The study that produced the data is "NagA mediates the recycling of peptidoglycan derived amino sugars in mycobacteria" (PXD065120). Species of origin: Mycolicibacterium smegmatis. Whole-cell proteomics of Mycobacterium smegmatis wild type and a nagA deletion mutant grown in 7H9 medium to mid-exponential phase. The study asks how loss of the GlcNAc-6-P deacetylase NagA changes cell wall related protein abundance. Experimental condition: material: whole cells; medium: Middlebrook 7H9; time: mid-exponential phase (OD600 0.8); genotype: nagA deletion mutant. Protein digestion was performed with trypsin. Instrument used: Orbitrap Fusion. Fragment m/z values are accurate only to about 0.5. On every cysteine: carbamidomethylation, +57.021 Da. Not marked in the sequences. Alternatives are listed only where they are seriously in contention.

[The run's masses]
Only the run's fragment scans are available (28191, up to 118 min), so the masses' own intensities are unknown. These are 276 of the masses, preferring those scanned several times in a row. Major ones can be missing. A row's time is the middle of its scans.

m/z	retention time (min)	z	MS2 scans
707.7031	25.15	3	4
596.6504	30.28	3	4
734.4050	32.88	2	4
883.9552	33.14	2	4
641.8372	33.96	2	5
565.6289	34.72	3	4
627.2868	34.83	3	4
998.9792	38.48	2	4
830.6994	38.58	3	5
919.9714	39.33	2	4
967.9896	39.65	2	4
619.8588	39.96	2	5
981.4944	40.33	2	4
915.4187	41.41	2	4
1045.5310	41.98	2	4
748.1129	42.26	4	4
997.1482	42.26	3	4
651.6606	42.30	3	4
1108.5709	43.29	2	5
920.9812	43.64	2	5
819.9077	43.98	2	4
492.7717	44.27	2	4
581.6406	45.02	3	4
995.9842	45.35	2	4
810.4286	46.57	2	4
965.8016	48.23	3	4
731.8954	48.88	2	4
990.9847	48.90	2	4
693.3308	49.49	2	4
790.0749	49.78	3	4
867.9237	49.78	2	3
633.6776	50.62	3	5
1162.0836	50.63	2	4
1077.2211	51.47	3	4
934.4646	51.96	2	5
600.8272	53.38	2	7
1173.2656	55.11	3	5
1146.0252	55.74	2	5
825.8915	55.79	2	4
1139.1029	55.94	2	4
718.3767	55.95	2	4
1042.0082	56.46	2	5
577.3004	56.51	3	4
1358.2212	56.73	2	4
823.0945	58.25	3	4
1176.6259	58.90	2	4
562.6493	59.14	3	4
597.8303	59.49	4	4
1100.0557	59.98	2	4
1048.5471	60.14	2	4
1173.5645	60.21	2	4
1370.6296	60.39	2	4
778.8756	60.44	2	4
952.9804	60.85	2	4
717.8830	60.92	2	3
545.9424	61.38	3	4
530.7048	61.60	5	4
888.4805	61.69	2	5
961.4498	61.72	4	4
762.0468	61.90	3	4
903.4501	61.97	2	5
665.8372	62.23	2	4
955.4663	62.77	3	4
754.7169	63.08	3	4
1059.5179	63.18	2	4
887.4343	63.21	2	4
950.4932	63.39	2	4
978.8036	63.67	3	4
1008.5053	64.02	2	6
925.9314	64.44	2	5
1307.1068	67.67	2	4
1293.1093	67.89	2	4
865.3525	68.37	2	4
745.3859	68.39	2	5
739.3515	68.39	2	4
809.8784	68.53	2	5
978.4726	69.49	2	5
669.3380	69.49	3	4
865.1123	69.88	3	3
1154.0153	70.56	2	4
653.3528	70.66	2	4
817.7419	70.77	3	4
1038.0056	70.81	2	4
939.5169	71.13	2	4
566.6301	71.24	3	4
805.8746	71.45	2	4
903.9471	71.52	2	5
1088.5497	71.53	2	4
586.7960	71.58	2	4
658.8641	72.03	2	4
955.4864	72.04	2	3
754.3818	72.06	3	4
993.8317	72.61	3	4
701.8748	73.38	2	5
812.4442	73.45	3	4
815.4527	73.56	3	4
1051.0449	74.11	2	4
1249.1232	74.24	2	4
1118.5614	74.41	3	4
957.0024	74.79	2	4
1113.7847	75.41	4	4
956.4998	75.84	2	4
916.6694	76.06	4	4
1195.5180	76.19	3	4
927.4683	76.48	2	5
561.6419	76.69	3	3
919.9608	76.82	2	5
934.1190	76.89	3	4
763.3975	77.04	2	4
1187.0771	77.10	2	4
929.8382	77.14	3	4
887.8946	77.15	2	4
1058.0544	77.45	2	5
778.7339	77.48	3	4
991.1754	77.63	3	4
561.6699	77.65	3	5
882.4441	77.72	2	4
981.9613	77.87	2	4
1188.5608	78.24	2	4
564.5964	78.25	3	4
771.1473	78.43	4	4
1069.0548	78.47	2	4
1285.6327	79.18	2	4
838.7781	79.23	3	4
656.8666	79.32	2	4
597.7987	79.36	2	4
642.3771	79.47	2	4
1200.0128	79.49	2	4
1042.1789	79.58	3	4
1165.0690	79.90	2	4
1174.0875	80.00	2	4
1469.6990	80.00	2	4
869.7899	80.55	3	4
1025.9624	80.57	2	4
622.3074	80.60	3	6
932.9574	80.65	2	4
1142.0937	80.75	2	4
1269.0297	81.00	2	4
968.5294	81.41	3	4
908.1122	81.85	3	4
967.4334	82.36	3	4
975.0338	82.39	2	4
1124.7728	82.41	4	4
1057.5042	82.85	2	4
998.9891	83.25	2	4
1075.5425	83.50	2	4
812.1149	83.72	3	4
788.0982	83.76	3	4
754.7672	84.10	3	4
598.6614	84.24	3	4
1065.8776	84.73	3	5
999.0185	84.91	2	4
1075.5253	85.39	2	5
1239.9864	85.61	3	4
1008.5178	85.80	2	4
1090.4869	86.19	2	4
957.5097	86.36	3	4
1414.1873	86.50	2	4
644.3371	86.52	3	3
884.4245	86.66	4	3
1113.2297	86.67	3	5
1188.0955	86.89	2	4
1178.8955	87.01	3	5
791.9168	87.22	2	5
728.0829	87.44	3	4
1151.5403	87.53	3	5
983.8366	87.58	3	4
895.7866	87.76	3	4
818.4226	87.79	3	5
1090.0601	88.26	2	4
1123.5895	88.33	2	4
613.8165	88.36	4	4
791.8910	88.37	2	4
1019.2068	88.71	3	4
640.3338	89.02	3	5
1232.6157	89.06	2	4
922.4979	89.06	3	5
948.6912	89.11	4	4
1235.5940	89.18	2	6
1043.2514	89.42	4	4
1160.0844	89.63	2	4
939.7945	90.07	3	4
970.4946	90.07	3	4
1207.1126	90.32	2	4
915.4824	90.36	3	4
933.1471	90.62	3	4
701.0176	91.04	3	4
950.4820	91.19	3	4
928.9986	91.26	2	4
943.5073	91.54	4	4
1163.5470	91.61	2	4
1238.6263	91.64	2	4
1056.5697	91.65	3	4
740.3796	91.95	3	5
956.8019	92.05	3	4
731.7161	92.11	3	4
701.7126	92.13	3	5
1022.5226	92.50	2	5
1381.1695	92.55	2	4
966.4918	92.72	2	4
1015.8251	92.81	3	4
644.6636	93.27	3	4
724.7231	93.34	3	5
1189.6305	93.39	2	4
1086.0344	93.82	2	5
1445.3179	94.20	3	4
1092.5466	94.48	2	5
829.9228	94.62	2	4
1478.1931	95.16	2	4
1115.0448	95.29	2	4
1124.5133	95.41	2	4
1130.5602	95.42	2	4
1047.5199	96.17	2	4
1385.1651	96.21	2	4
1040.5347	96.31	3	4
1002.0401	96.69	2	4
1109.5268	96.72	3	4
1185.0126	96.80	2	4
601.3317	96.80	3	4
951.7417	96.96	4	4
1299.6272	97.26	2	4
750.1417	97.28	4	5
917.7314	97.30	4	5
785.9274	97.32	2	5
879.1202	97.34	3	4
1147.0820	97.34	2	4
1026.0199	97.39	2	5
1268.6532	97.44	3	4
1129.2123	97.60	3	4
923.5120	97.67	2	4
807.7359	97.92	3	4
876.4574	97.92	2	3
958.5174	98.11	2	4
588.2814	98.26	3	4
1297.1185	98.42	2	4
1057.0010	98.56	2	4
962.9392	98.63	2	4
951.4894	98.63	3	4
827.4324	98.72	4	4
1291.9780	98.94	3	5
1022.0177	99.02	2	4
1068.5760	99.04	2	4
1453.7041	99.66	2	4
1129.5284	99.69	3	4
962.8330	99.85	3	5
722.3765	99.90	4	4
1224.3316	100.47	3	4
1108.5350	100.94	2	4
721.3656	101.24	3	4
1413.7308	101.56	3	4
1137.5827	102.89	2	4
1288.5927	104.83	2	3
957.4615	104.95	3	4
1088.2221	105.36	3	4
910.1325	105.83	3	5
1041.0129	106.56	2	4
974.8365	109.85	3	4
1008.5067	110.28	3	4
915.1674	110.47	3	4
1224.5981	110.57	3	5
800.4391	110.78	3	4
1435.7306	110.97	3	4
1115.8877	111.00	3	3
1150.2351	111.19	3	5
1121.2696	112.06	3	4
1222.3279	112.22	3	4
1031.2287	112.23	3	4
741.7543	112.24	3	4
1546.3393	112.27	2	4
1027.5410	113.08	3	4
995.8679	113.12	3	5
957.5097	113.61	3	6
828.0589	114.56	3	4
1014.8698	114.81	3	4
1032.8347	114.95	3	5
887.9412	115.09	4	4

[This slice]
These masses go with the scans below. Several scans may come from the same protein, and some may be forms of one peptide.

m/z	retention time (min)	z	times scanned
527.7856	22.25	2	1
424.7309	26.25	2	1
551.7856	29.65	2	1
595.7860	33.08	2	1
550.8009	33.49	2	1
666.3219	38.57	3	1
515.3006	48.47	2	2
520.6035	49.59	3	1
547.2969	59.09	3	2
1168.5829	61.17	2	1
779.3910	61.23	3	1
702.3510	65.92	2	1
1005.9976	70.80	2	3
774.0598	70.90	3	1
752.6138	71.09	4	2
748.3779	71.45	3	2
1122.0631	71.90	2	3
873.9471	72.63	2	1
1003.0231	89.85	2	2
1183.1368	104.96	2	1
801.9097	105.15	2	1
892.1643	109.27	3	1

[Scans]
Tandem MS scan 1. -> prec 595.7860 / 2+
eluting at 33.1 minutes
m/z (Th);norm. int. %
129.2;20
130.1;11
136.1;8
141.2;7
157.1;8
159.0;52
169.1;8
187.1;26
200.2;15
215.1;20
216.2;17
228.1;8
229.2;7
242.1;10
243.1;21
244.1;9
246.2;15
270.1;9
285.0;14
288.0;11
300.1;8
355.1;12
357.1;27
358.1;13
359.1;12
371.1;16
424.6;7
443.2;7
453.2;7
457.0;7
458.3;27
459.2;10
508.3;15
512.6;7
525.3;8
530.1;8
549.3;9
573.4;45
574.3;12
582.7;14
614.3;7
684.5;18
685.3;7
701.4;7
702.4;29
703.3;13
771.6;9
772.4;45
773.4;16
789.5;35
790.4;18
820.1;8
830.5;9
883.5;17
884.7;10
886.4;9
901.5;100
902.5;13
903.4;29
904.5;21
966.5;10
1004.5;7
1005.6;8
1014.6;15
Ions assigned: 246.2 -> y2 | 458.3 -> y4 | 573.4 -> y5 | 702.4 -> y6 | 789.5 -> y7 | 903.4 -> y8 | 1004.5 -> y9 | 187.1 -> b2 | 288.0 -> b3 | 157.1 -> y1-H2O | 772.4 -> y7-NH3 | 886.4 -> y8-NH3 | 443.2 -> y8-H2O++ | 169.1 -> b2-H2O | 270.1 -> b3-H2O | 159.0 -> a2 | 459.2 -> y4 13C | 574.3 -> y5 13C | 703.3 -> y6 13C | 773.4 -> y7-NH3 13C | 790.4 -> y7 13C | 904.5 -> y8 13C
Peptide call: DATNSEDVLAR
Conf.: 99%

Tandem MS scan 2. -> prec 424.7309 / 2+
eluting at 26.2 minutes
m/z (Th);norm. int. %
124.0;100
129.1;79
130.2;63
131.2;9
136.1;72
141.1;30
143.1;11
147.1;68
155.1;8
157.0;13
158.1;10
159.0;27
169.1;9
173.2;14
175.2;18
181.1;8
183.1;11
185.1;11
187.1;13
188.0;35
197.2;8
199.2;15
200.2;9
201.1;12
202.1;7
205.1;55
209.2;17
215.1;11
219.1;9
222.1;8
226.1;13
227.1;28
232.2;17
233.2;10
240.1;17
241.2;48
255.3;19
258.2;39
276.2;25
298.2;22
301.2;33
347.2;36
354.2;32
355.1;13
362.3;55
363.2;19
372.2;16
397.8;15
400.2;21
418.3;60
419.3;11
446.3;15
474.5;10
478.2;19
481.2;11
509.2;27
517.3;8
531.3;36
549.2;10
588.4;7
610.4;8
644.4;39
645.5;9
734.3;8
Ions assigned: 147.1 -> y1 | 276.2 -> y2 | 347.2 -> y3 | 418.3 -> y4 | 531.3 -> y5 | 644.4 -> y6 | 205.1 -> b2 | 129.1 -> y1-H2O | 400.2 -> y4-H2O | 187.1 -> b2-H2O | 419.3 -> y4 13C | 645.5 -> y6 13C
Peptide call: GM(ox)LLAAEK
Conf.: 99%

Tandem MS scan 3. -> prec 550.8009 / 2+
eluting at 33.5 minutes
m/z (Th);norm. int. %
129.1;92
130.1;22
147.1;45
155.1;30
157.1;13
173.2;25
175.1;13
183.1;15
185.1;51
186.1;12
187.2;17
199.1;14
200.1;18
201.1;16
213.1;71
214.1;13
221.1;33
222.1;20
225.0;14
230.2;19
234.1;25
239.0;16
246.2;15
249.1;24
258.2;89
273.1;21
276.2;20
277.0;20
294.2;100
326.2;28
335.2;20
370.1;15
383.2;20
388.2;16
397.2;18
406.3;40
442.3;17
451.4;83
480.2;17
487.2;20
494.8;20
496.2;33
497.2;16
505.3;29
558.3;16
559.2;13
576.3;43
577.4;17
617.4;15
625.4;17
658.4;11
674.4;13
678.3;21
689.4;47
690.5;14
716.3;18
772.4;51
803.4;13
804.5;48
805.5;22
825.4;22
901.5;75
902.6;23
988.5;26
Ions assigned: 147.1 -> y1 | 234.1 -> y2 | 335.2 -> y3 | 406.3 -> y4 | 505.3 -> y5 | 576.3 -> y6 | 689.4 -> y7 | 804.5 -> y8 | 901.5 -> y9 | 451.4 -> y9++ | 129.1 -> b2 | 200.1 -> b3 | 388.2 -> y4-H2O | 558.3 -> y6-H2O | 577.4 -> y6 13C | 690.5 -> y7 13C | 805.5 -> y8 13C | 902.6 -> y9 13C
Peptide call: AGAPDLAVATSK
Conf.: 99%

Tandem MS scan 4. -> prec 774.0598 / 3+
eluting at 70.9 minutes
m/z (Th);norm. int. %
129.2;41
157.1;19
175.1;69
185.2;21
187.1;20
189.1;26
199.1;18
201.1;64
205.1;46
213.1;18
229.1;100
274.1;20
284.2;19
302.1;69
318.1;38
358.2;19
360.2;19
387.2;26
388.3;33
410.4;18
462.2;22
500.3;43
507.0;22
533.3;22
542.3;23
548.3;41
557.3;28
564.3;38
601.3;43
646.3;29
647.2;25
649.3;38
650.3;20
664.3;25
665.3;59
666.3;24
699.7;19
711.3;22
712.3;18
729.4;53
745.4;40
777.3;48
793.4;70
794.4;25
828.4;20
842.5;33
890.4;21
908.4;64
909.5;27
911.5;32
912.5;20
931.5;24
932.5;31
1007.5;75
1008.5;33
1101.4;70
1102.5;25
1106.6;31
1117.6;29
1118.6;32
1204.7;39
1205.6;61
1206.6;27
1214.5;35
Ions assigned: 175.1 -> y1 | 360.2 -> y3 | 564.3 -> y5 | 665.3 -> y6 | 793.4 -> y7 | 711.3 -> y20+++ | 189.1 -> b2 | 302.1 -> b3 | 828.4 -> b16++ | 157.1 -> y1-H2O | 284.2 -> b3-H2O | 1007.5 -> b20-H2O++ | 274.1 -> a3 | 387.2 -> a4 | 557.3 -> b6 or b11++ | 666.3 -> y6 13C | 794.4 -> y7 13C
Peptide call: GMLLAAEKLDAETALQTGM(ox)ANR
Conf.: 75%
Lower-ranked matches: GM(ox)LLAAEKLDAETALQTGMANR (confidence 15%)
Localization is not certain.

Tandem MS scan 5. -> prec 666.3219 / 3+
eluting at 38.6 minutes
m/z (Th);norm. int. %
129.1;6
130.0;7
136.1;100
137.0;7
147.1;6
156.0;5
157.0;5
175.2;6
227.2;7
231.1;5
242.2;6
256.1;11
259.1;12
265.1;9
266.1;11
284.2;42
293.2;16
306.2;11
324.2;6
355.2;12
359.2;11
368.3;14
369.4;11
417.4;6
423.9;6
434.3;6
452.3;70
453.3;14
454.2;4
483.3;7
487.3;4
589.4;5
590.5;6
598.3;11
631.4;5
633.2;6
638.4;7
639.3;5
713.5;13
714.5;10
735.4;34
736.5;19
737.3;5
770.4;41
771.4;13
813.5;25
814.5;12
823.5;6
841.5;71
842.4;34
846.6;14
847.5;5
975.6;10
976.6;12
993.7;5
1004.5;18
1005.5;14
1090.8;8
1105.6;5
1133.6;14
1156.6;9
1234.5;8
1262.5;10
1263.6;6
Ions assigned: 147.1 -> y1 | 284.2 -> y2 | 355.2 -> y3 | 452.3 -> y4 | 638.4 -> y5 | 735.4 -> y6 | 368.3 -> y6++ | 1156.6 -> y9 | 256.1 -> b2 | 483.3 -> b4 | 242.2 -> b4++ | 598.3 -> b5 | 713.5 -> b6 | 770.4 -> b7 | 841.5 -> b8 | 1004.5 -> b9 | 1133.6 -> b10 | 1262.5 -> b11 | 266.1 -> y2-H2O | 434.3 -> y4-H2O | 823.5 -> b8-H2O | 976.6 -> a9 or y8-NH3 | 136.1 -> immonium Y | 453.3 -> y4 13C | 736.5 -> y6 13C | 771.4 -> b7 13C | 842.4 -> b8 13C | 1005.5 -> b9 13C | 1263.6 -> b11 13C
Peptide call: RVLNDDGAYEEPWPAHK
Conf.: 99%

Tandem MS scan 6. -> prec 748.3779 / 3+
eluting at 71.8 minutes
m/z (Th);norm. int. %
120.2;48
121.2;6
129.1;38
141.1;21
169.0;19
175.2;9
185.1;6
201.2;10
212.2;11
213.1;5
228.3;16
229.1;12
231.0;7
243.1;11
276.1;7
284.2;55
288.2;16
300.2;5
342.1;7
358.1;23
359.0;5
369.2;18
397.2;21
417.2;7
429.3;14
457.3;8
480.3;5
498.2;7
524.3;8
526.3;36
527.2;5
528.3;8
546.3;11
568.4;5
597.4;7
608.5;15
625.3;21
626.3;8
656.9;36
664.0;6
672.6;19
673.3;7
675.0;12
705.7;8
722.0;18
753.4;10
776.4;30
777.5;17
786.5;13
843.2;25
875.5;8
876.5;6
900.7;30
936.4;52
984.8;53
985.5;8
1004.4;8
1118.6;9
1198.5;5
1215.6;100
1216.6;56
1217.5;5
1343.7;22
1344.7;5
Ions assigned: 175.2 -> y1 | 288.2 -> y2 | 417.2 -> y3 | 546.3 -> y4 | 776.4 -> y6 | 875.5 -> y7 | 1004.4 -> y8 | 1118.6 -> y9 | 1215.6 -> y10 | 608.5 -> y10++ | 1343.7 -> y11 | 672.6 -> y11++ | 722.0 -> y12++ | 786.5 -> y13++ | 843.2 -> y14++ | 900.7 -> y15++ | 936.4 -> y16++ | 984.8 -> y17++ | 656.9 -> y17+++ | 705.7 -> y18+++ | 129.1 -> b2 | 276.1 -> b3 | 528.3 -> y4-H2O | 1198.5 -> y10-NH3 | 120.2 -> immonium F | 777.5 -> y6 13C | 1216.6 -> y10 13C | 1344.7 -> y11 13C
Peptide call: GAFPADLEVKPNEVTEEELR
Conf.: 99%

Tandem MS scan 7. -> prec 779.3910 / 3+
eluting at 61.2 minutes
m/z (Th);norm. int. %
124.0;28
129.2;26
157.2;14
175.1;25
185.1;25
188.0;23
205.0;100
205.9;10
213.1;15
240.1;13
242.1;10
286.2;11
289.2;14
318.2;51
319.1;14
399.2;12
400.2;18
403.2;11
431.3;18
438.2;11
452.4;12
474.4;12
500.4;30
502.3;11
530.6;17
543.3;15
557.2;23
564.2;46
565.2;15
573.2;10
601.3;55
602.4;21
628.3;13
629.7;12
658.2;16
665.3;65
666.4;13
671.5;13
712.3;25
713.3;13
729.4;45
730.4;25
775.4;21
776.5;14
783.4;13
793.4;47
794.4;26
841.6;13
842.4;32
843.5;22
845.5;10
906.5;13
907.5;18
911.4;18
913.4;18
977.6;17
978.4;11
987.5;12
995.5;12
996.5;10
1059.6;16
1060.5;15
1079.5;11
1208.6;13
Ions assigned: 175.1 -> y1 | 289.2 -> y2 | 564.2 -> y5 | 665.3 -> y6 | 793.4 -> y7 | 906.5 -> y8 | 205.0 -> b2 | 318.2 -> b3 | 431.3 -> b4 | 502.3 -> b5 | 573.2 -> b6 | 157.2 -> y1-H2O | 775.4 -> y7-H2O | 671.5 -> b13-H2O++ | 666.4 -> y6 13C | 794.4 -> y7 13C
Peptide call: GM(ox)LLAAEKLDAETALQTGM(ox)ANR
Conf.: 99%

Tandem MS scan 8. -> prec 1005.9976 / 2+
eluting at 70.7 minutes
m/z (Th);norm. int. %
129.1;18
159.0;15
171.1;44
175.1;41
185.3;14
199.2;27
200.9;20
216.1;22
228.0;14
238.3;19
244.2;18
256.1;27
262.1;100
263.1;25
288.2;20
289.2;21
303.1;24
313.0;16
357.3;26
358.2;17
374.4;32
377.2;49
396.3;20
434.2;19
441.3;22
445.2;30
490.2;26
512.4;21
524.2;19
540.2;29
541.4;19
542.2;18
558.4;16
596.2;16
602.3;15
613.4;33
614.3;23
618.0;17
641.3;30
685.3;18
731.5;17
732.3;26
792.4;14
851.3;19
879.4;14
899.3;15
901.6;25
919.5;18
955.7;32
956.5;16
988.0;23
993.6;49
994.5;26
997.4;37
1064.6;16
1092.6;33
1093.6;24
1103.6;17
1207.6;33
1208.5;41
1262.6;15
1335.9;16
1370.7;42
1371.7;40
Ions assigned: 175.1 -> y1 | 303.1 -> y3 | 374.4 -> y4 | 445.2 -> y5 | 558.4 -> y6 | 792.4 -> y8 | 879.4 -> y9 | 993.6 -> y10 | 1092.6 -> y11 | 1207.6 -> y12 | 1370.7 -> y13 | 955.7 -> y19++ | 199.2 -> b2 | 256.1 -> b3 | 357.3 -> b4 | 641.3 -> b7 | 919.5 -> b9 | 396.3 -> b5-H2O | 171.1 -> a2 | 997.4 -> p-H2O++ | 994.5 -> y10 13C | 1093.6 -> y11 13C | 1371.7 -> y13 13C
Peptide call: TPGTGQVYDVNSYALAAAGR
Conf.: 99%

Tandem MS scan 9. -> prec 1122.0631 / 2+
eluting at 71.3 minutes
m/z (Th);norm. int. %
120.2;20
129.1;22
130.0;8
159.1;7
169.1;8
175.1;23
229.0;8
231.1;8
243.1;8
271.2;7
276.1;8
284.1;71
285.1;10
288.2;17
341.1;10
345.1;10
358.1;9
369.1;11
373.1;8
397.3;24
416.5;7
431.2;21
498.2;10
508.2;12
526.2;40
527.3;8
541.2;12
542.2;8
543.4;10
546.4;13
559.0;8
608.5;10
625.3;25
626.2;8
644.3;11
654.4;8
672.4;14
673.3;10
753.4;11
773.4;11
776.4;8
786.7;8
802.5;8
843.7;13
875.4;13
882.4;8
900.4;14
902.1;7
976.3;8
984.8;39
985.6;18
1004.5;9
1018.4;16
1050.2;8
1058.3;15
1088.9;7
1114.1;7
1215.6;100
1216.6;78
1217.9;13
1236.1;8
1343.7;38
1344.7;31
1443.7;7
The same neutral mass as scan 6, at another charge. Shared peaks include scan 6's y6, y7, y8, y10, y10++, y11, y13++ and y17++.
Ions assigned: 175.1 -> y1 | 288.2 -> y2 | 546.4 -> y4 | 776.4 -> y6 | 875.4 -> y7 | 1004.5 -> y8 | 1215.6 -> y10 | 608.5 -> y10++ | 1343.7 -> y11 | 786.7 -> y13++ | 984.8 -> y17++ | 1058.3 -> y18++ | 129.1 -> b2 | 276.1 -> b3 | 373.1 -> b4 | 900.4 -> b9 | 271.2 -> y2-NH3 | 541.2 -> b6-H2O | 654.4 -> b7-H2O | 882.4 -> b9-H2O | 345.1 -> a4 | 644.3 -> a7 | 773.4 -> a8 | 672.4 -> b7 or y11++ | 120.2 -> immonium F | 1216.6 -> y10 13C | 1344.7 -> y11 13C
Peptide call: GAFPADLEVKPNEVTEEELR
Conf.: 99%

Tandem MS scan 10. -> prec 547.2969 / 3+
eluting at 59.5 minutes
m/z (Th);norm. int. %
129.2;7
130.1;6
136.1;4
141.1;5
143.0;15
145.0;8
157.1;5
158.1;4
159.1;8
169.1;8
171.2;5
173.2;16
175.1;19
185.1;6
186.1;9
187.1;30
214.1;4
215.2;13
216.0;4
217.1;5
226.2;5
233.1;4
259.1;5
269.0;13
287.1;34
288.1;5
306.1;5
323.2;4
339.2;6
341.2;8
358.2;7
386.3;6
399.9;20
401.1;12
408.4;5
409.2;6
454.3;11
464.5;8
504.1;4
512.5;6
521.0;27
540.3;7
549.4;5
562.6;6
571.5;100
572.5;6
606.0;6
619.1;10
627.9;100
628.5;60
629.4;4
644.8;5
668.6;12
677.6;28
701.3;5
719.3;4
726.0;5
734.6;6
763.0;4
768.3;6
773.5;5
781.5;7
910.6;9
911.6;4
Ions assigned: 175.1 -> y1 | 401.1 -> y3 | 399.9 -> y6++ | 464.5 -> y7++ | 521.0 -> y8++ | 571.5 -> y9++ | 627.9 -> y10++ | 677.6 -> y11++ | 734.6 -> y12++ | 763.0 -> y13++ | 173.2 -> b2 | 287.1 -> b3 | 386.3 -> b4 | 157.1 -> y1-H2O | 910.6 -> y7-NH3 | 619.1 -> y10-H2O++ | 269.0 -> b3-H2O | 145.0 -> a2 | 259.1 -> a3 | 668.6 -> y11-H2O++ or b12++ | 911.6 -> y7-NH3 13C
Peptide call: DGNVLTLELQRPER
Conf.: 99%

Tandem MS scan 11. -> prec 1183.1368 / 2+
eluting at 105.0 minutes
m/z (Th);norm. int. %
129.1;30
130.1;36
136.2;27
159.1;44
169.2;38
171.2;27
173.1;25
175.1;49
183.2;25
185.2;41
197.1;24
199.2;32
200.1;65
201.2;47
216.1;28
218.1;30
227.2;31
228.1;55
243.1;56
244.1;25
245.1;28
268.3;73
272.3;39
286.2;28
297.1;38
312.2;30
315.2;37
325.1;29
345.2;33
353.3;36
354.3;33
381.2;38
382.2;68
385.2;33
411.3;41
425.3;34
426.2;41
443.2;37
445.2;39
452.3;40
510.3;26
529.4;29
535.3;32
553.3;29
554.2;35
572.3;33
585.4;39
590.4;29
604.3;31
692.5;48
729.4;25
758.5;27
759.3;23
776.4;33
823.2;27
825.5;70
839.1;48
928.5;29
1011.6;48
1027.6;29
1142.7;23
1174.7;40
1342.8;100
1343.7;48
Ions assigned: 175.1 -> y1 | 529.4 -> y5 | 825.5 -> y9 | 1011.6 -> y10 | 1342.8 -> y13 | 286.2 -> b3 | 325.1 -> b4-H2O | 382.2 -> b5-H2O | 315.2 -> a4 | 136.2 -> immonium Y | 159.1 -> immonium W | 1343.7 -> y13 13C
Peptide call: EVGGGAPVAIATPAYWGPAALGALR
Conf.: 90%

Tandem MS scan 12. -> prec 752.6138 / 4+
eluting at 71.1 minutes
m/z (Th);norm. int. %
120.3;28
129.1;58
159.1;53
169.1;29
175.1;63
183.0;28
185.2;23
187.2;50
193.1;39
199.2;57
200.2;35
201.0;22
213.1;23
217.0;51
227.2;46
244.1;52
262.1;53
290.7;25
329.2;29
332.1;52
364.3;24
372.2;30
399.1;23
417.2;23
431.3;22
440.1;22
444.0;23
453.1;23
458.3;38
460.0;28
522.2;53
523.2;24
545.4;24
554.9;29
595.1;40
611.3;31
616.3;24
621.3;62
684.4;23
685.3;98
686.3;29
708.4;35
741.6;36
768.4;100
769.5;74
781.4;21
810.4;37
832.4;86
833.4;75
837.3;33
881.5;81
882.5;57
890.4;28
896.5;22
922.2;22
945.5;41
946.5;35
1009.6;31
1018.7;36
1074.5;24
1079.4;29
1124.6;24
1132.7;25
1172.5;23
Ions assigned: 175.1 -> y1 | 616.3 -> y10++ | 187.2 -> b3++ | 685.3 -> b7 | 458.3 -> b9++ | 1172.5 -> b11 | 945.5 -> b26+++ | 159.1 -> immonium W | 686.3 -> b7 13C
Peptide call: (ac)-SRSTPGGETRTLGVM(ox)TSHVLDWDGAYR
Conf.: 90%

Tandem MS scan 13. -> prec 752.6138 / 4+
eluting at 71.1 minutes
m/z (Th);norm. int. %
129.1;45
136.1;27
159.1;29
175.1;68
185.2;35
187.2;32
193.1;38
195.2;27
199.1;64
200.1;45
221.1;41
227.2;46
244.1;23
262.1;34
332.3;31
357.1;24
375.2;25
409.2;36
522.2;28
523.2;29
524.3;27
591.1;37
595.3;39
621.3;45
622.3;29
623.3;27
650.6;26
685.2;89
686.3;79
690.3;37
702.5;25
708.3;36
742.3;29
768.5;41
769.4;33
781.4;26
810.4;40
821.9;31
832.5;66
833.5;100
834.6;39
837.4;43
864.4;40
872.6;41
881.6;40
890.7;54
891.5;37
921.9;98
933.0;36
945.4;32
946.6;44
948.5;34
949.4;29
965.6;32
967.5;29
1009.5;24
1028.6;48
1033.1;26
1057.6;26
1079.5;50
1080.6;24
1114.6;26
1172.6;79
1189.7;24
Same precursor as scan 12 and at about the same time. The peaks in common include scan 12's b3++, b7, b11, b26+++ and y1.
Ions assigned: 175.1 -> y1 | 409.2 -> y3 | 523.2 -> y13+++ | 833.5 -> y14++ | 187.2 -> b3++ | 685.2 -> b7 | 1172.6 -> b11 | 945.4 -> b26+++ | 136.1 -> immonium Y | 159.1 -> immonium W
Peptide call: (ac)-SRSTPGGETRTLGVM(ox)TSHVLDWDGAYR
Conf.: 90%

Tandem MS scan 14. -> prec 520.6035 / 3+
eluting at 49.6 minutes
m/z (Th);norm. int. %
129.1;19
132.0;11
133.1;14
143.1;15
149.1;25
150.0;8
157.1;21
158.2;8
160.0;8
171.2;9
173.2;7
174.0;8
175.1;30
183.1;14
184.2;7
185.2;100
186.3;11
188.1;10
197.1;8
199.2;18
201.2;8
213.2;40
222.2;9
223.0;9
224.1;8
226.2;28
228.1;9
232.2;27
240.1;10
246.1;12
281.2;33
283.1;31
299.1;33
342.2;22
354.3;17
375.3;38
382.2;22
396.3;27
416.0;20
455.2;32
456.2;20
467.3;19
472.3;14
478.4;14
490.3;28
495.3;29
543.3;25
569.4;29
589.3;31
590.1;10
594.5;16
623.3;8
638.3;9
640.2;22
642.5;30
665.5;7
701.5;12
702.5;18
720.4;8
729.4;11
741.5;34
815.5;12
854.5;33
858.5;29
Ions assigned: 175.1 -> y1 | 375.3 -> y3 | 188.1 -> y3++ | 490.3 -> y4 | 589.3 -> y5 | 702.5 -> y6 | 342.2 -> b3 | 455.2 -> b4 | 228.1 -> b4++ | 569.4 -> b5 | 729.4 -> b6 | 858.5 -> b7 | 157.1 -> y1-H2O | 472.3 -> y4-H2O | 129.1 -> a1 | 590.1 -> y5 13C
Peptide call: RNALNCELVDSLR
Conf.: 99%

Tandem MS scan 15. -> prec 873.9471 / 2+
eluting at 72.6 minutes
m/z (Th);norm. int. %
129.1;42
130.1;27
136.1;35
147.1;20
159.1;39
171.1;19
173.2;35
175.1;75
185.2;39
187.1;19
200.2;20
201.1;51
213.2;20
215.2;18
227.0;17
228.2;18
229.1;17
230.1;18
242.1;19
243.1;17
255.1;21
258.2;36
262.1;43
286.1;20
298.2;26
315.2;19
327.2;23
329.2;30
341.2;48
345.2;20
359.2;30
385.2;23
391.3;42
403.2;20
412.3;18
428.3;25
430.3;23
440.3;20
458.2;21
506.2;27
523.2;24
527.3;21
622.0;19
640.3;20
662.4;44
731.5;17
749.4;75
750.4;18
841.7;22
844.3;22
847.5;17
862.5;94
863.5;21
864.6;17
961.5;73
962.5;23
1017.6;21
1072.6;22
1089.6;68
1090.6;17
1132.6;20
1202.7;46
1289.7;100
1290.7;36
Ions assigned: 175.1 -> y1 | 262.1 -> y2 | 391.3 -> y3 | 506.2 -> y4 | 662.4 -> y6 | 749.4 -> y7 | 862.5 -> y8 | 961.5 -> y9 | 1089.6 -> y10 | 1202.7 -> y11 | 1289.7 -> y12 | 201.1 -> b2 | 359.2 -> b4 | 458.2 -> b5 | 1072.6 -> y10-NH3 | 341.2 -> b4-H2O | 440.3 -> b5-H2O | 527.3 -> b6-H2O | 640.3 -> b7-H2O | 173.2 -> a2 | 430.3 -> a5 | 750.4 -> y7 13C | 863.5 -> y8 13C | 962.5 -> y9 13C | 1090.6 -> y10 13C | 1290.7 -> y12 13C
Peptide call: AETGVSLQVLSGVDESR
Conf.: 99%

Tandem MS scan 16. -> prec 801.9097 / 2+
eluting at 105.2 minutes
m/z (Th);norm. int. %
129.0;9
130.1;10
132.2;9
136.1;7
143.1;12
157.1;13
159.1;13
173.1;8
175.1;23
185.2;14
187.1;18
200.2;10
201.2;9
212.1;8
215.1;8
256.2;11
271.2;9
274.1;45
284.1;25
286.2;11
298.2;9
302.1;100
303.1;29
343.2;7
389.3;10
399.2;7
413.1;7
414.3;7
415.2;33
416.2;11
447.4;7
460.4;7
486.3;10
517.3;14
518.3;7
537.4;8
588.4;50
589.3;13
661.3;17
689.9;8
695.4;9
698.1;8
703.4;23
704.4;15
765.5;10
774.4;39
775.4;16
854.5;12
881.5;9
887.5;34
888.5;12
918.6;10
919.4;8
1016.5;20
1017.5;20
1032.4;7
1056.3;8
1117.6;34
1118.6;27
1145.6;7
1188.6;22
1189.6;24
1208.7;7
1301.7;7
Ions assigned: 175.1 -> y1 | 389.3 -> y3 | 460.4 -> y4 | 517.3 -> y5 | 588.4 -> y6 | 703.4 -> y7 | 774.4 -> y8 | 887.5 -> y9 | 1016.5 -> y10 | 1117.6 -> y11 | 1188.6 -> y12 | 1301.7 -> y13 | 302.1 -> b2 | 415.2 -> b3 | 486.3 -> b4 | 157.1 -> y1-H2O | 271.2 -> y2-NH3 | 343.2 -> y7-H2O++ | 284.1 -> b2-H2O | 274.1 -> a2 | 159.1 -> immonium W | 416.2 -> b3 13C | 589.3 -> y6 13C | 775.4 -> y8 13C | 888.5 -> y9 13C | 1118.6 -> y11 13C
Peptide call: DWLATELADAGATIR
Conf.: 99%

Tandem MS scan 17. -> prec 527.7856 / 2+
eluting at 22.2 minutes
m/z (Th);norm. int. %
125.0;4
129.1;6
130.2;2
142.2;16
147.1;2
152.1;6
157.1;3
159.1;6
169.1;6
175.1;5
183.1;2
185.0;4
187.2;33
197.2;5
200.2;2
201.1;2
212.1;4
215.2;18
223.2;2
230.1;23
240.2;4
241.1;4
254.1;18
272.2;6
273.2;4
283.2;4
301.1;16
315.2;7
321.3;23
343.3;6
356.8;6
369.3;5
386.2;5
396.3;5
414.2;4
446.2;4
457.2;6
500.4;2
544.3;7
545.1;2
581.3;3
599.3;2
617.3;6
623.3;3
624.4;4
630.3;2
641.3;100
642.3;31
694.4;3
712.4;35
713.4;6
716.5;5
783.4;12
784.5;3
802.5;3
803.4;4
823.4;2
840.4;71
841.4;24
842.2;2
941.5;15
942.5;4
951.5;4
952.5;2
Ions assigned: 175.1 -> y1 | 457.2 -> y5 | 544.3 -> y6 | 641.3 -> y7 | 321.3 -> y7++ | 712.4 -> y8 | 840.4 -> y10 | 941.5 -> y11 | 215.2 -> b2 | 343.3 -> b4 | 414.2 -> b5 | 157.1 -> y1-H2O | 623.3 -> y7-H2O | 624.4 -> y7-NH3 | 694.4 -> y8-H2O | 823.4 -> y10-NH3 | 197.2 -> b2-H2O | 254.1 -> b3-H2O | 396.3 -> b5-H2O | 187.2 -> a2 | 315.2 -> a4 | 386.2 -> a5 | 783.4 -> y9 or b10 | 642.3 -> y7 13C | 713.4 -> y8 13C | 841.4 -> y10 13C | 942.5 -> y11 13C
Peptide call: LTGAAPSGAGPR
Conf.: 98%

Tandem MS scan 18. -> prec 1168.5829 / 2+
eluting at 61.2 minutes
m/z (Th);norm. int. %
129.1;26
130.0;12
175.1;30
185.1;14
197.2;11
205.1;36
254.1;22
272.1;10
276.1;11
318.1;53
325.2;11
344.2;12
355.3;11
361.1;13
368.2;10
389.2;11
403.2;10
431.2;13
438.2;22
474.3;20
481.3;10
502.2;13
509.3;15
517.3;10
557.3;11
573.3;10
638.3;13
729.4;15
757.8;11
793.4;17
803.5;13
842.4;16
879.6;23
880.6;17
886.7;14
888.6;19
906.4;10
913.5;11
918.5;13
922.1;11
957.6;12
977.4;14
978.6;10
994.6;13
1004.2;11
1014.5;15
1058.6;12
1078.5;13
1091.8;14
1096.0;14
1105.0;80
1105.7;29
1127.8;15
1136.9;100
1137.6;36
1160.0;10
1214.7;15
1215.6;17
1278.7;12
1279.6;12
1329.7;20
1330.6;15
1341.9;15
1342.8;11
Same neutral mass as scan 7, in a different charge state and at about the same time. Recurring here: that scan's b2, b3, b4, b5, b6, y1, y7 and y8.
Ions assigned: 175.1 -> y1 | 793.4 -> y7 | 906.4 -> y8 | 977.4 -> y9 | 1078.5 -> y10 | 1278.7 -> y12 | 205.1 -> b2 | 318.1 -> b3 | 431.2 -> b4 | 502.2 -> b5 | 573.3 -> b6 | 1058.6 -> b10 | 272.1 -> y2-NH3 | 888.6 -> y8-H2O | 403.2 -> a4 | 474.3 -> a5 | 978.6 -> y9 13C
Peptide call: GM(ox)LLAAEKLDAETALQTGM(ox)ANR
Conf.: 98%

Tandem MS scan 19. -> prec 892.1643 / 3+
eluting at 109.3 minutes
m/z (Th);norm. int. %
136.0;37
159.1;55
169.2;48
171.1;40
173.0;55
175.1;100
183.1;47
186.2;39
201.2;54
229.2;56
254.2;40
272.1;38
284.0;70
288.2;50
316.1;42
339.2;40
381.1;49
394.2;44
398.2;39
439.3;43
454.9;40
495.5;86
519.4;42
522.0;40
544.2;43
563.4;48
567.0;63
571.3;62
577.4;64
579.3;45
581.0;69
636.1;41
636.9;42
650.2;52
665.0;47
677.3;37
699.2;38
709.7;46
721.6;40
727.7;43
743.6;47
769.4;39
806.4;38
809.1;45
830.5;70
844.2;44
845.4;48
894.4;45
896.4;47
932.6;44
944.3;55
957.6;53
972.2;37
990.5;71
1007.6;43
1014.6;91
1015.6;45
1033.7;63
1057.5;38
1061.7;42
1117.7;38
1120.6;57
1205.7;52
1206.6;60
Ions assigned: 175.1 -> y1 | 288.2 -> y2 | 563.4 -> y4 | 894.4 -> y7 | 1007.6 -> y8 | 1120.6 -> y9 | 169.2 -> b2 | 577.4 -> b6 | 932.6 -> b10 | 579.3 -> b13++ | 636.1 -> b14++
Peptide call: APVPVIGAINGPAIGAGVILAM(ox)ICDLR
Conf.: 90%

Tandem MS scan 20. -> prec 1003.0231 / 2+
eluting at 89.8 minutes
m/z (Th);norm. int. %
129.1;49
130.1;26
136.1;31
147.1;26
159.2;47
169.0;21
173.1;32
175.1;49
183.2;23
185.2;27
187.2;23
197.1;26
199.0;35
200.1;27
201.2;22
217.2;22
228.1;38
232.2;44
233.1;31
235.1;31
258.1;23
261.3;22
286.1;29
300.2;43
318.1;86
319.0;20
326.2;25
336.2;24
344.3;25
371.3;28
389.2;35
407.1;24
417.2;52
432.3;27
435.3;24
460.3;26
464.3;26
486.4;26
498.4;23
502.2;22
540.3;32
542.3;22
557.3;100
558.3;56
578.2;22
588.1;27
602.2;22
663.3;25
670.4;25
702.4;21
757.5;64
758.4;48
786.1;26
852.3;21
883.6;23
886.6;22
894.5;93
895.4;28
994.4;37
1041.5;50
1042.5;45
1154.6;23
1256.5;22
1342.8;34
Ions assigned: 175.1 -> y1 | 232.2 -> y2 | 460.3 -> y4 | 557.3 -> y5 | 670.4 -> y6 | 757.5 -> y7 | 894.5 -> y8 | 1041.5 -> y9 | 1154.6 -> y10 | 1342.8 -> y12 | 786.1 -> y14++ | 235.1 -> b2 | 336.2 -> b3 | 435.3 -> b4 | 663.3 -> b6 | 344.3 -> y3-NH3 | 540.3 -> y5-NH3 | 217.2 -> b2-H2O | 318.1 -> b3-H2O | 417.2 -> b4-H2O | 407.1 -> a4 | 994.4 -> p-H2O++ | 895.4 -> y8 13C
Peptide call: FSTVIDSTLFHSLPVEGR
Conf.: 99%

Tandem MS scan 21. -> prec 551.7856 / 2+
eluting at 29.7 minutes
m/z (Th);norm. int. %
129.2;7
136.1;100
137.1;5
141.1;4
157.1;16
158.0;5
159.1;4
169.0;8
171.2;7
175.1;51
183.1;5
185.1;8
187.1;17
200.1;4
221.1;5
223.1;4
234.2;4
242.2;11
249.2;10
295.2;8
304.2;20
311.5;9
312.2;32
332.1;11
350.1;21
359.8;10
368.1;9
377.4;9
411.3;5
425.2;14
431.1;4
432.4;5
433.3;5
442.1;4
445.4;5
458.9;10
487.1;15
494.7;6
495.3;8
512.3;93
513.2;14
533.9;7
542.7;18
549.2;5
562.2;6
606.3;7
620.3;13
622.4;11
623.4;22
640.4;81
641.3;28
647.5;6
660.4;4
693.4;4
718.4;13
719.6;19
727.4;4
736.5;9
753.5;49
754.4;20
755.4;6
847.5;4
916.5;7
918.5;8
Ions assigned: 175.1 -> y1 | 312.2 -> y2 | 425.2 -> y3 | 512.3 -> y4 | 640.4 -> y5 | 753.5 -> y6 | 377.4 -> y6++ | 916.5 -> y7 | 458.9 -> y7++ | 187.1 -> b2 | 350.1 -> b3 | 157.1 -> y1-H2O | 295.2 -> y2-NH3 | 495.3 -> y4-NH3 | 622.4 -> y5-H2O | 623.4 -> y5-NH3 | 736.5 -> y6-NH3 | 169.0 -> b2-H2O | 332.1 -> b3-H2O | 660.4 -> b6-H2O | 542.7 -> p-H2O++ | 136.1 -> immonium Y | 513.2 -> y4 13C | 641.3 -> y5 13C | 754.4 -> y6 13C
Peptide call: EGYLQSIHR
Conf.: 99%

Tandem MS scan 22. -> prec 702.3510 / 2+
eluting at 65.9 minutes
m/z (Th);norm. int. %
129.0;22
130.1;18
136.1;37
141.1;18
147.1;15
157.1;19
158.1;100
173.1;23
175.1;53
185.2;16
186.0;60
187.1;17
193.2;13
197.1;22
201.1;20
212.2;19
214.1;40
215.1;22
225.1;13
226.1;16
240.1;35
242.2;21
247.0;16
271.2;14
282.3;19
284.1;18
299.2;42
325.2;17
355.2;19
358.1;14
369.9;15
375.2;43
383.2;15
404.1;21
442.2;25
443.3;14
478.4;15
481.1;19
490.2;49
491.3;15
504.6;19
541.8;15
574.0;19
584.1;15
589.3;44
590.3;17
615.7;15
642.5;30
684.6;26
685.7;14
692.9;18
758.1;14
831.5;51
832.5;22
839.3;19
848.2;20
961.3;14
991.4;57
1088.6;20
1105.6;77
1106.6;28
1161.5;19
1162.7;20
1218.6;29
Against scan 14, this peptide measures about 156.10 Da lighter. Shared peaks include that scan's y1, y3, y4 and y5. Moved by the same mass: scan 14's b3 to 186.0 (b2 here), b4 to 299.2 (b3 here).
Ions assigned: 175.1 -> y1 | 375.2 -> y3 | 490.2 -> y4 | 589.3 -> y5 | 831.5 -> y7 | 991.4 -> y8 | 1105.6 -> y9 | 1218.6 -> y10 | 186.0 -> b2 | 299.2 -> b3 | 157.1 -> y1-H2O | 158.1 -> a2 | 271.2 -> a3 or y2-NH3 | 491.3 -> y4 13C | 590.3 -> y5 13C | 832.5 -> y7 13C | 1106.6 -> y9 13C
Peptide call: NALNCELVDSLR
Conf.: 99%

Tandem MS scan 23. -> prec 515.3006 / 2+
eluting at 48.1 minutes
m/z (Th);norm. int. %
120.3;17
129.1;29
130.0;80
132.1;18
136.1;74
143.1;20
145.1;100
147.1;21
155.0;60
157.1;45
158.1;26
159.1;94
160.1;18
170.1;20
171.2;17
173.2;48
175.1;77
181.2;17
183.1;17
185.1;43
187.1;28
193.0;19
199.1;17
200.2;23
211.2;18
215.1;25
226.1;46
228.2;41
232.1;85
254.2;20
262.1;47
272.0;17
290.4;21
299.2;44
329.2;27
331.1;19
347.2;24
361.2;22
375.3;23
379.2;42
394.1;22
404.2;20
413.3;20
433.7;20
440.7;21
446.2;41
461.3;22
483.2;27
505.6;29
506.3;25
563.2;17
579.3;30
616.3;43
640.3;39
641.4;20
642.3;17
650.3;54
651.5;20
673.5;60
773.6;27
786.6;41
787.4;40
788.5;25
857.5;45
Ions assigned: 147.1 -> y1 | 262.1 -> y2 | 375.3 -> y3 | 446.2 -> y4 | 673.5 -> y6 | 786.6 -> y7 | 857.5 -> y8 | 173.2 -> b2 | 129.1 -> y1-H2O | 226.1 -> b3-H2O | 145.1 -> a2 | 329.2 -> a4
Peptide call: ATALNLAIDK
Conf.: 99%

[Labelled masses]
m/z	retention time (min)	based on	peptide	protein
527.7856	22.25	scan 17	LTGAAPSGAGPR	Exopolyphosphatase 1 (I7G2R8)
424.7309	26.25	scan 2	GM(ox)LLAAEK	Enoyl-CoA hydratase (A0R3Y5)
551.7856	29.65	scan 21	EGYLQSIHR	Methyltransferase type 11 (I7FMH0)
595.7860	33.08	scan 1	DATNSEDVLAR	Exopolyphosphatase 1 (I7G2R8)
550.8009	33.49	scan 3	AGAPDLAVATSK	Exopolyphosphatase 1 (I7G2R8)
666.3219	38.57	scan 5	RVLNDDGAYEEPWPAHK	Enoyl-CoA hydratase (A0R3Y5)
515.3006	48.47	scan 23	ATALNLAIDK	Enoyl-CoA hydratase (A0R3Y5)
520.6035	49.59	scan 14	RNALNCELVDSLR	Enoyl-CoA hydratase (A0R3Y5)
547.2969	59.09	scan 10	DGNVLTLELQRPER	Enoyl-CoA hydratase (A0R3Y5)
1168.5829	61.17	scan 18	GM(ox)LLAAEKLDAETALQTGM(ox)ANR	Enoyl-CoA hydratase (A0R3Y5)
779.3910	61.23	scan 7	GM(ox)LLAAEKLDAETALQTGM(ox)ANR	Enoyl-CoA hydratase (A0R3Y5)
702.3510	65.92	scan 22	NALNCELVDSLR	Enoyl-CoA hydratase (A0R3Y5)
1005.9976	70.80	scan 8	TPGTGQVYDVNSYALAAAGR	moeA1
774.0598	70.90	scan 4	GMLLAAEKLDAETALQTGM(ox)ANR (site uncertain)	Enoyl-CoA hydratase (A0R3Y5)
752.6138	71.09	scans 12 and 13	(ac)-SRSTPGGETRTLGVM(ox)TSHVLDWDGAYR	Methyltransferase type 11 (I7FMH0)
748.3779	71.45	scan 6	GAFPADLEVKPNEVTEEELR	Methyltransferase type 11 (I7FMH0)
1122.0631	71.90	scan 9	GAFPADLEVKPNEVTEEELR	Methyltransferase type 11 (I7FMH0)
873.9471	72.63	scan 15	AETGVSLQVLSGVDESR	Exopolyphosphatase 1 (I7G2R8)
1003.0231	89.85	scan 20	FSTVIDSTLFHSLPVEGR	Methyltransferase type 11 (I7FMH0)
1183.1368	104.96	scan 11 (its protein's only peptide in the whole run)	EVGGGAPVAIATPAYWGPAALGALR	Molecular chaperone (A0QQB2) (rests on one peptide)
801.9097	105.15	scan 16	DWLATELADAGATIR	Exopolyphosphatase 1 (I7G2R8)
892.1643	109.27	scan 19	APVPVIGAINGPAIGAGVILAM(ox)ICDLR	Enoyl-CoA hydratase (A0R3Y5)

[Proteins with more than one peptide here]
- Scans 1, 3, 15, 16 and 17: 5 peptides of Exopolyphosphatase 1 (MSMEI_0916, I7G2R8). These scans cover residues 85-95, 98-114, 184-198, 200-211 and 219-230 of its 323 residues.
- Scans 2, 4, 5, 7, 10, 14, 18, 19, 22 and 23: 8 peptides of Enoyl-CoA hydratase (MSMEG_5639, A0R3Y5). These scans cover residues 7-33, 75-111, 149-170 and 197-213 of its 243 residues.
- Scans 6, 9, 12, 13, 20 and 21: 4 peptides of Methyltransferase type 11 (MSMEI_6074, I7FMH0). These scans cover residues 2-28, 124-150 and 166-185 of its 238 residues.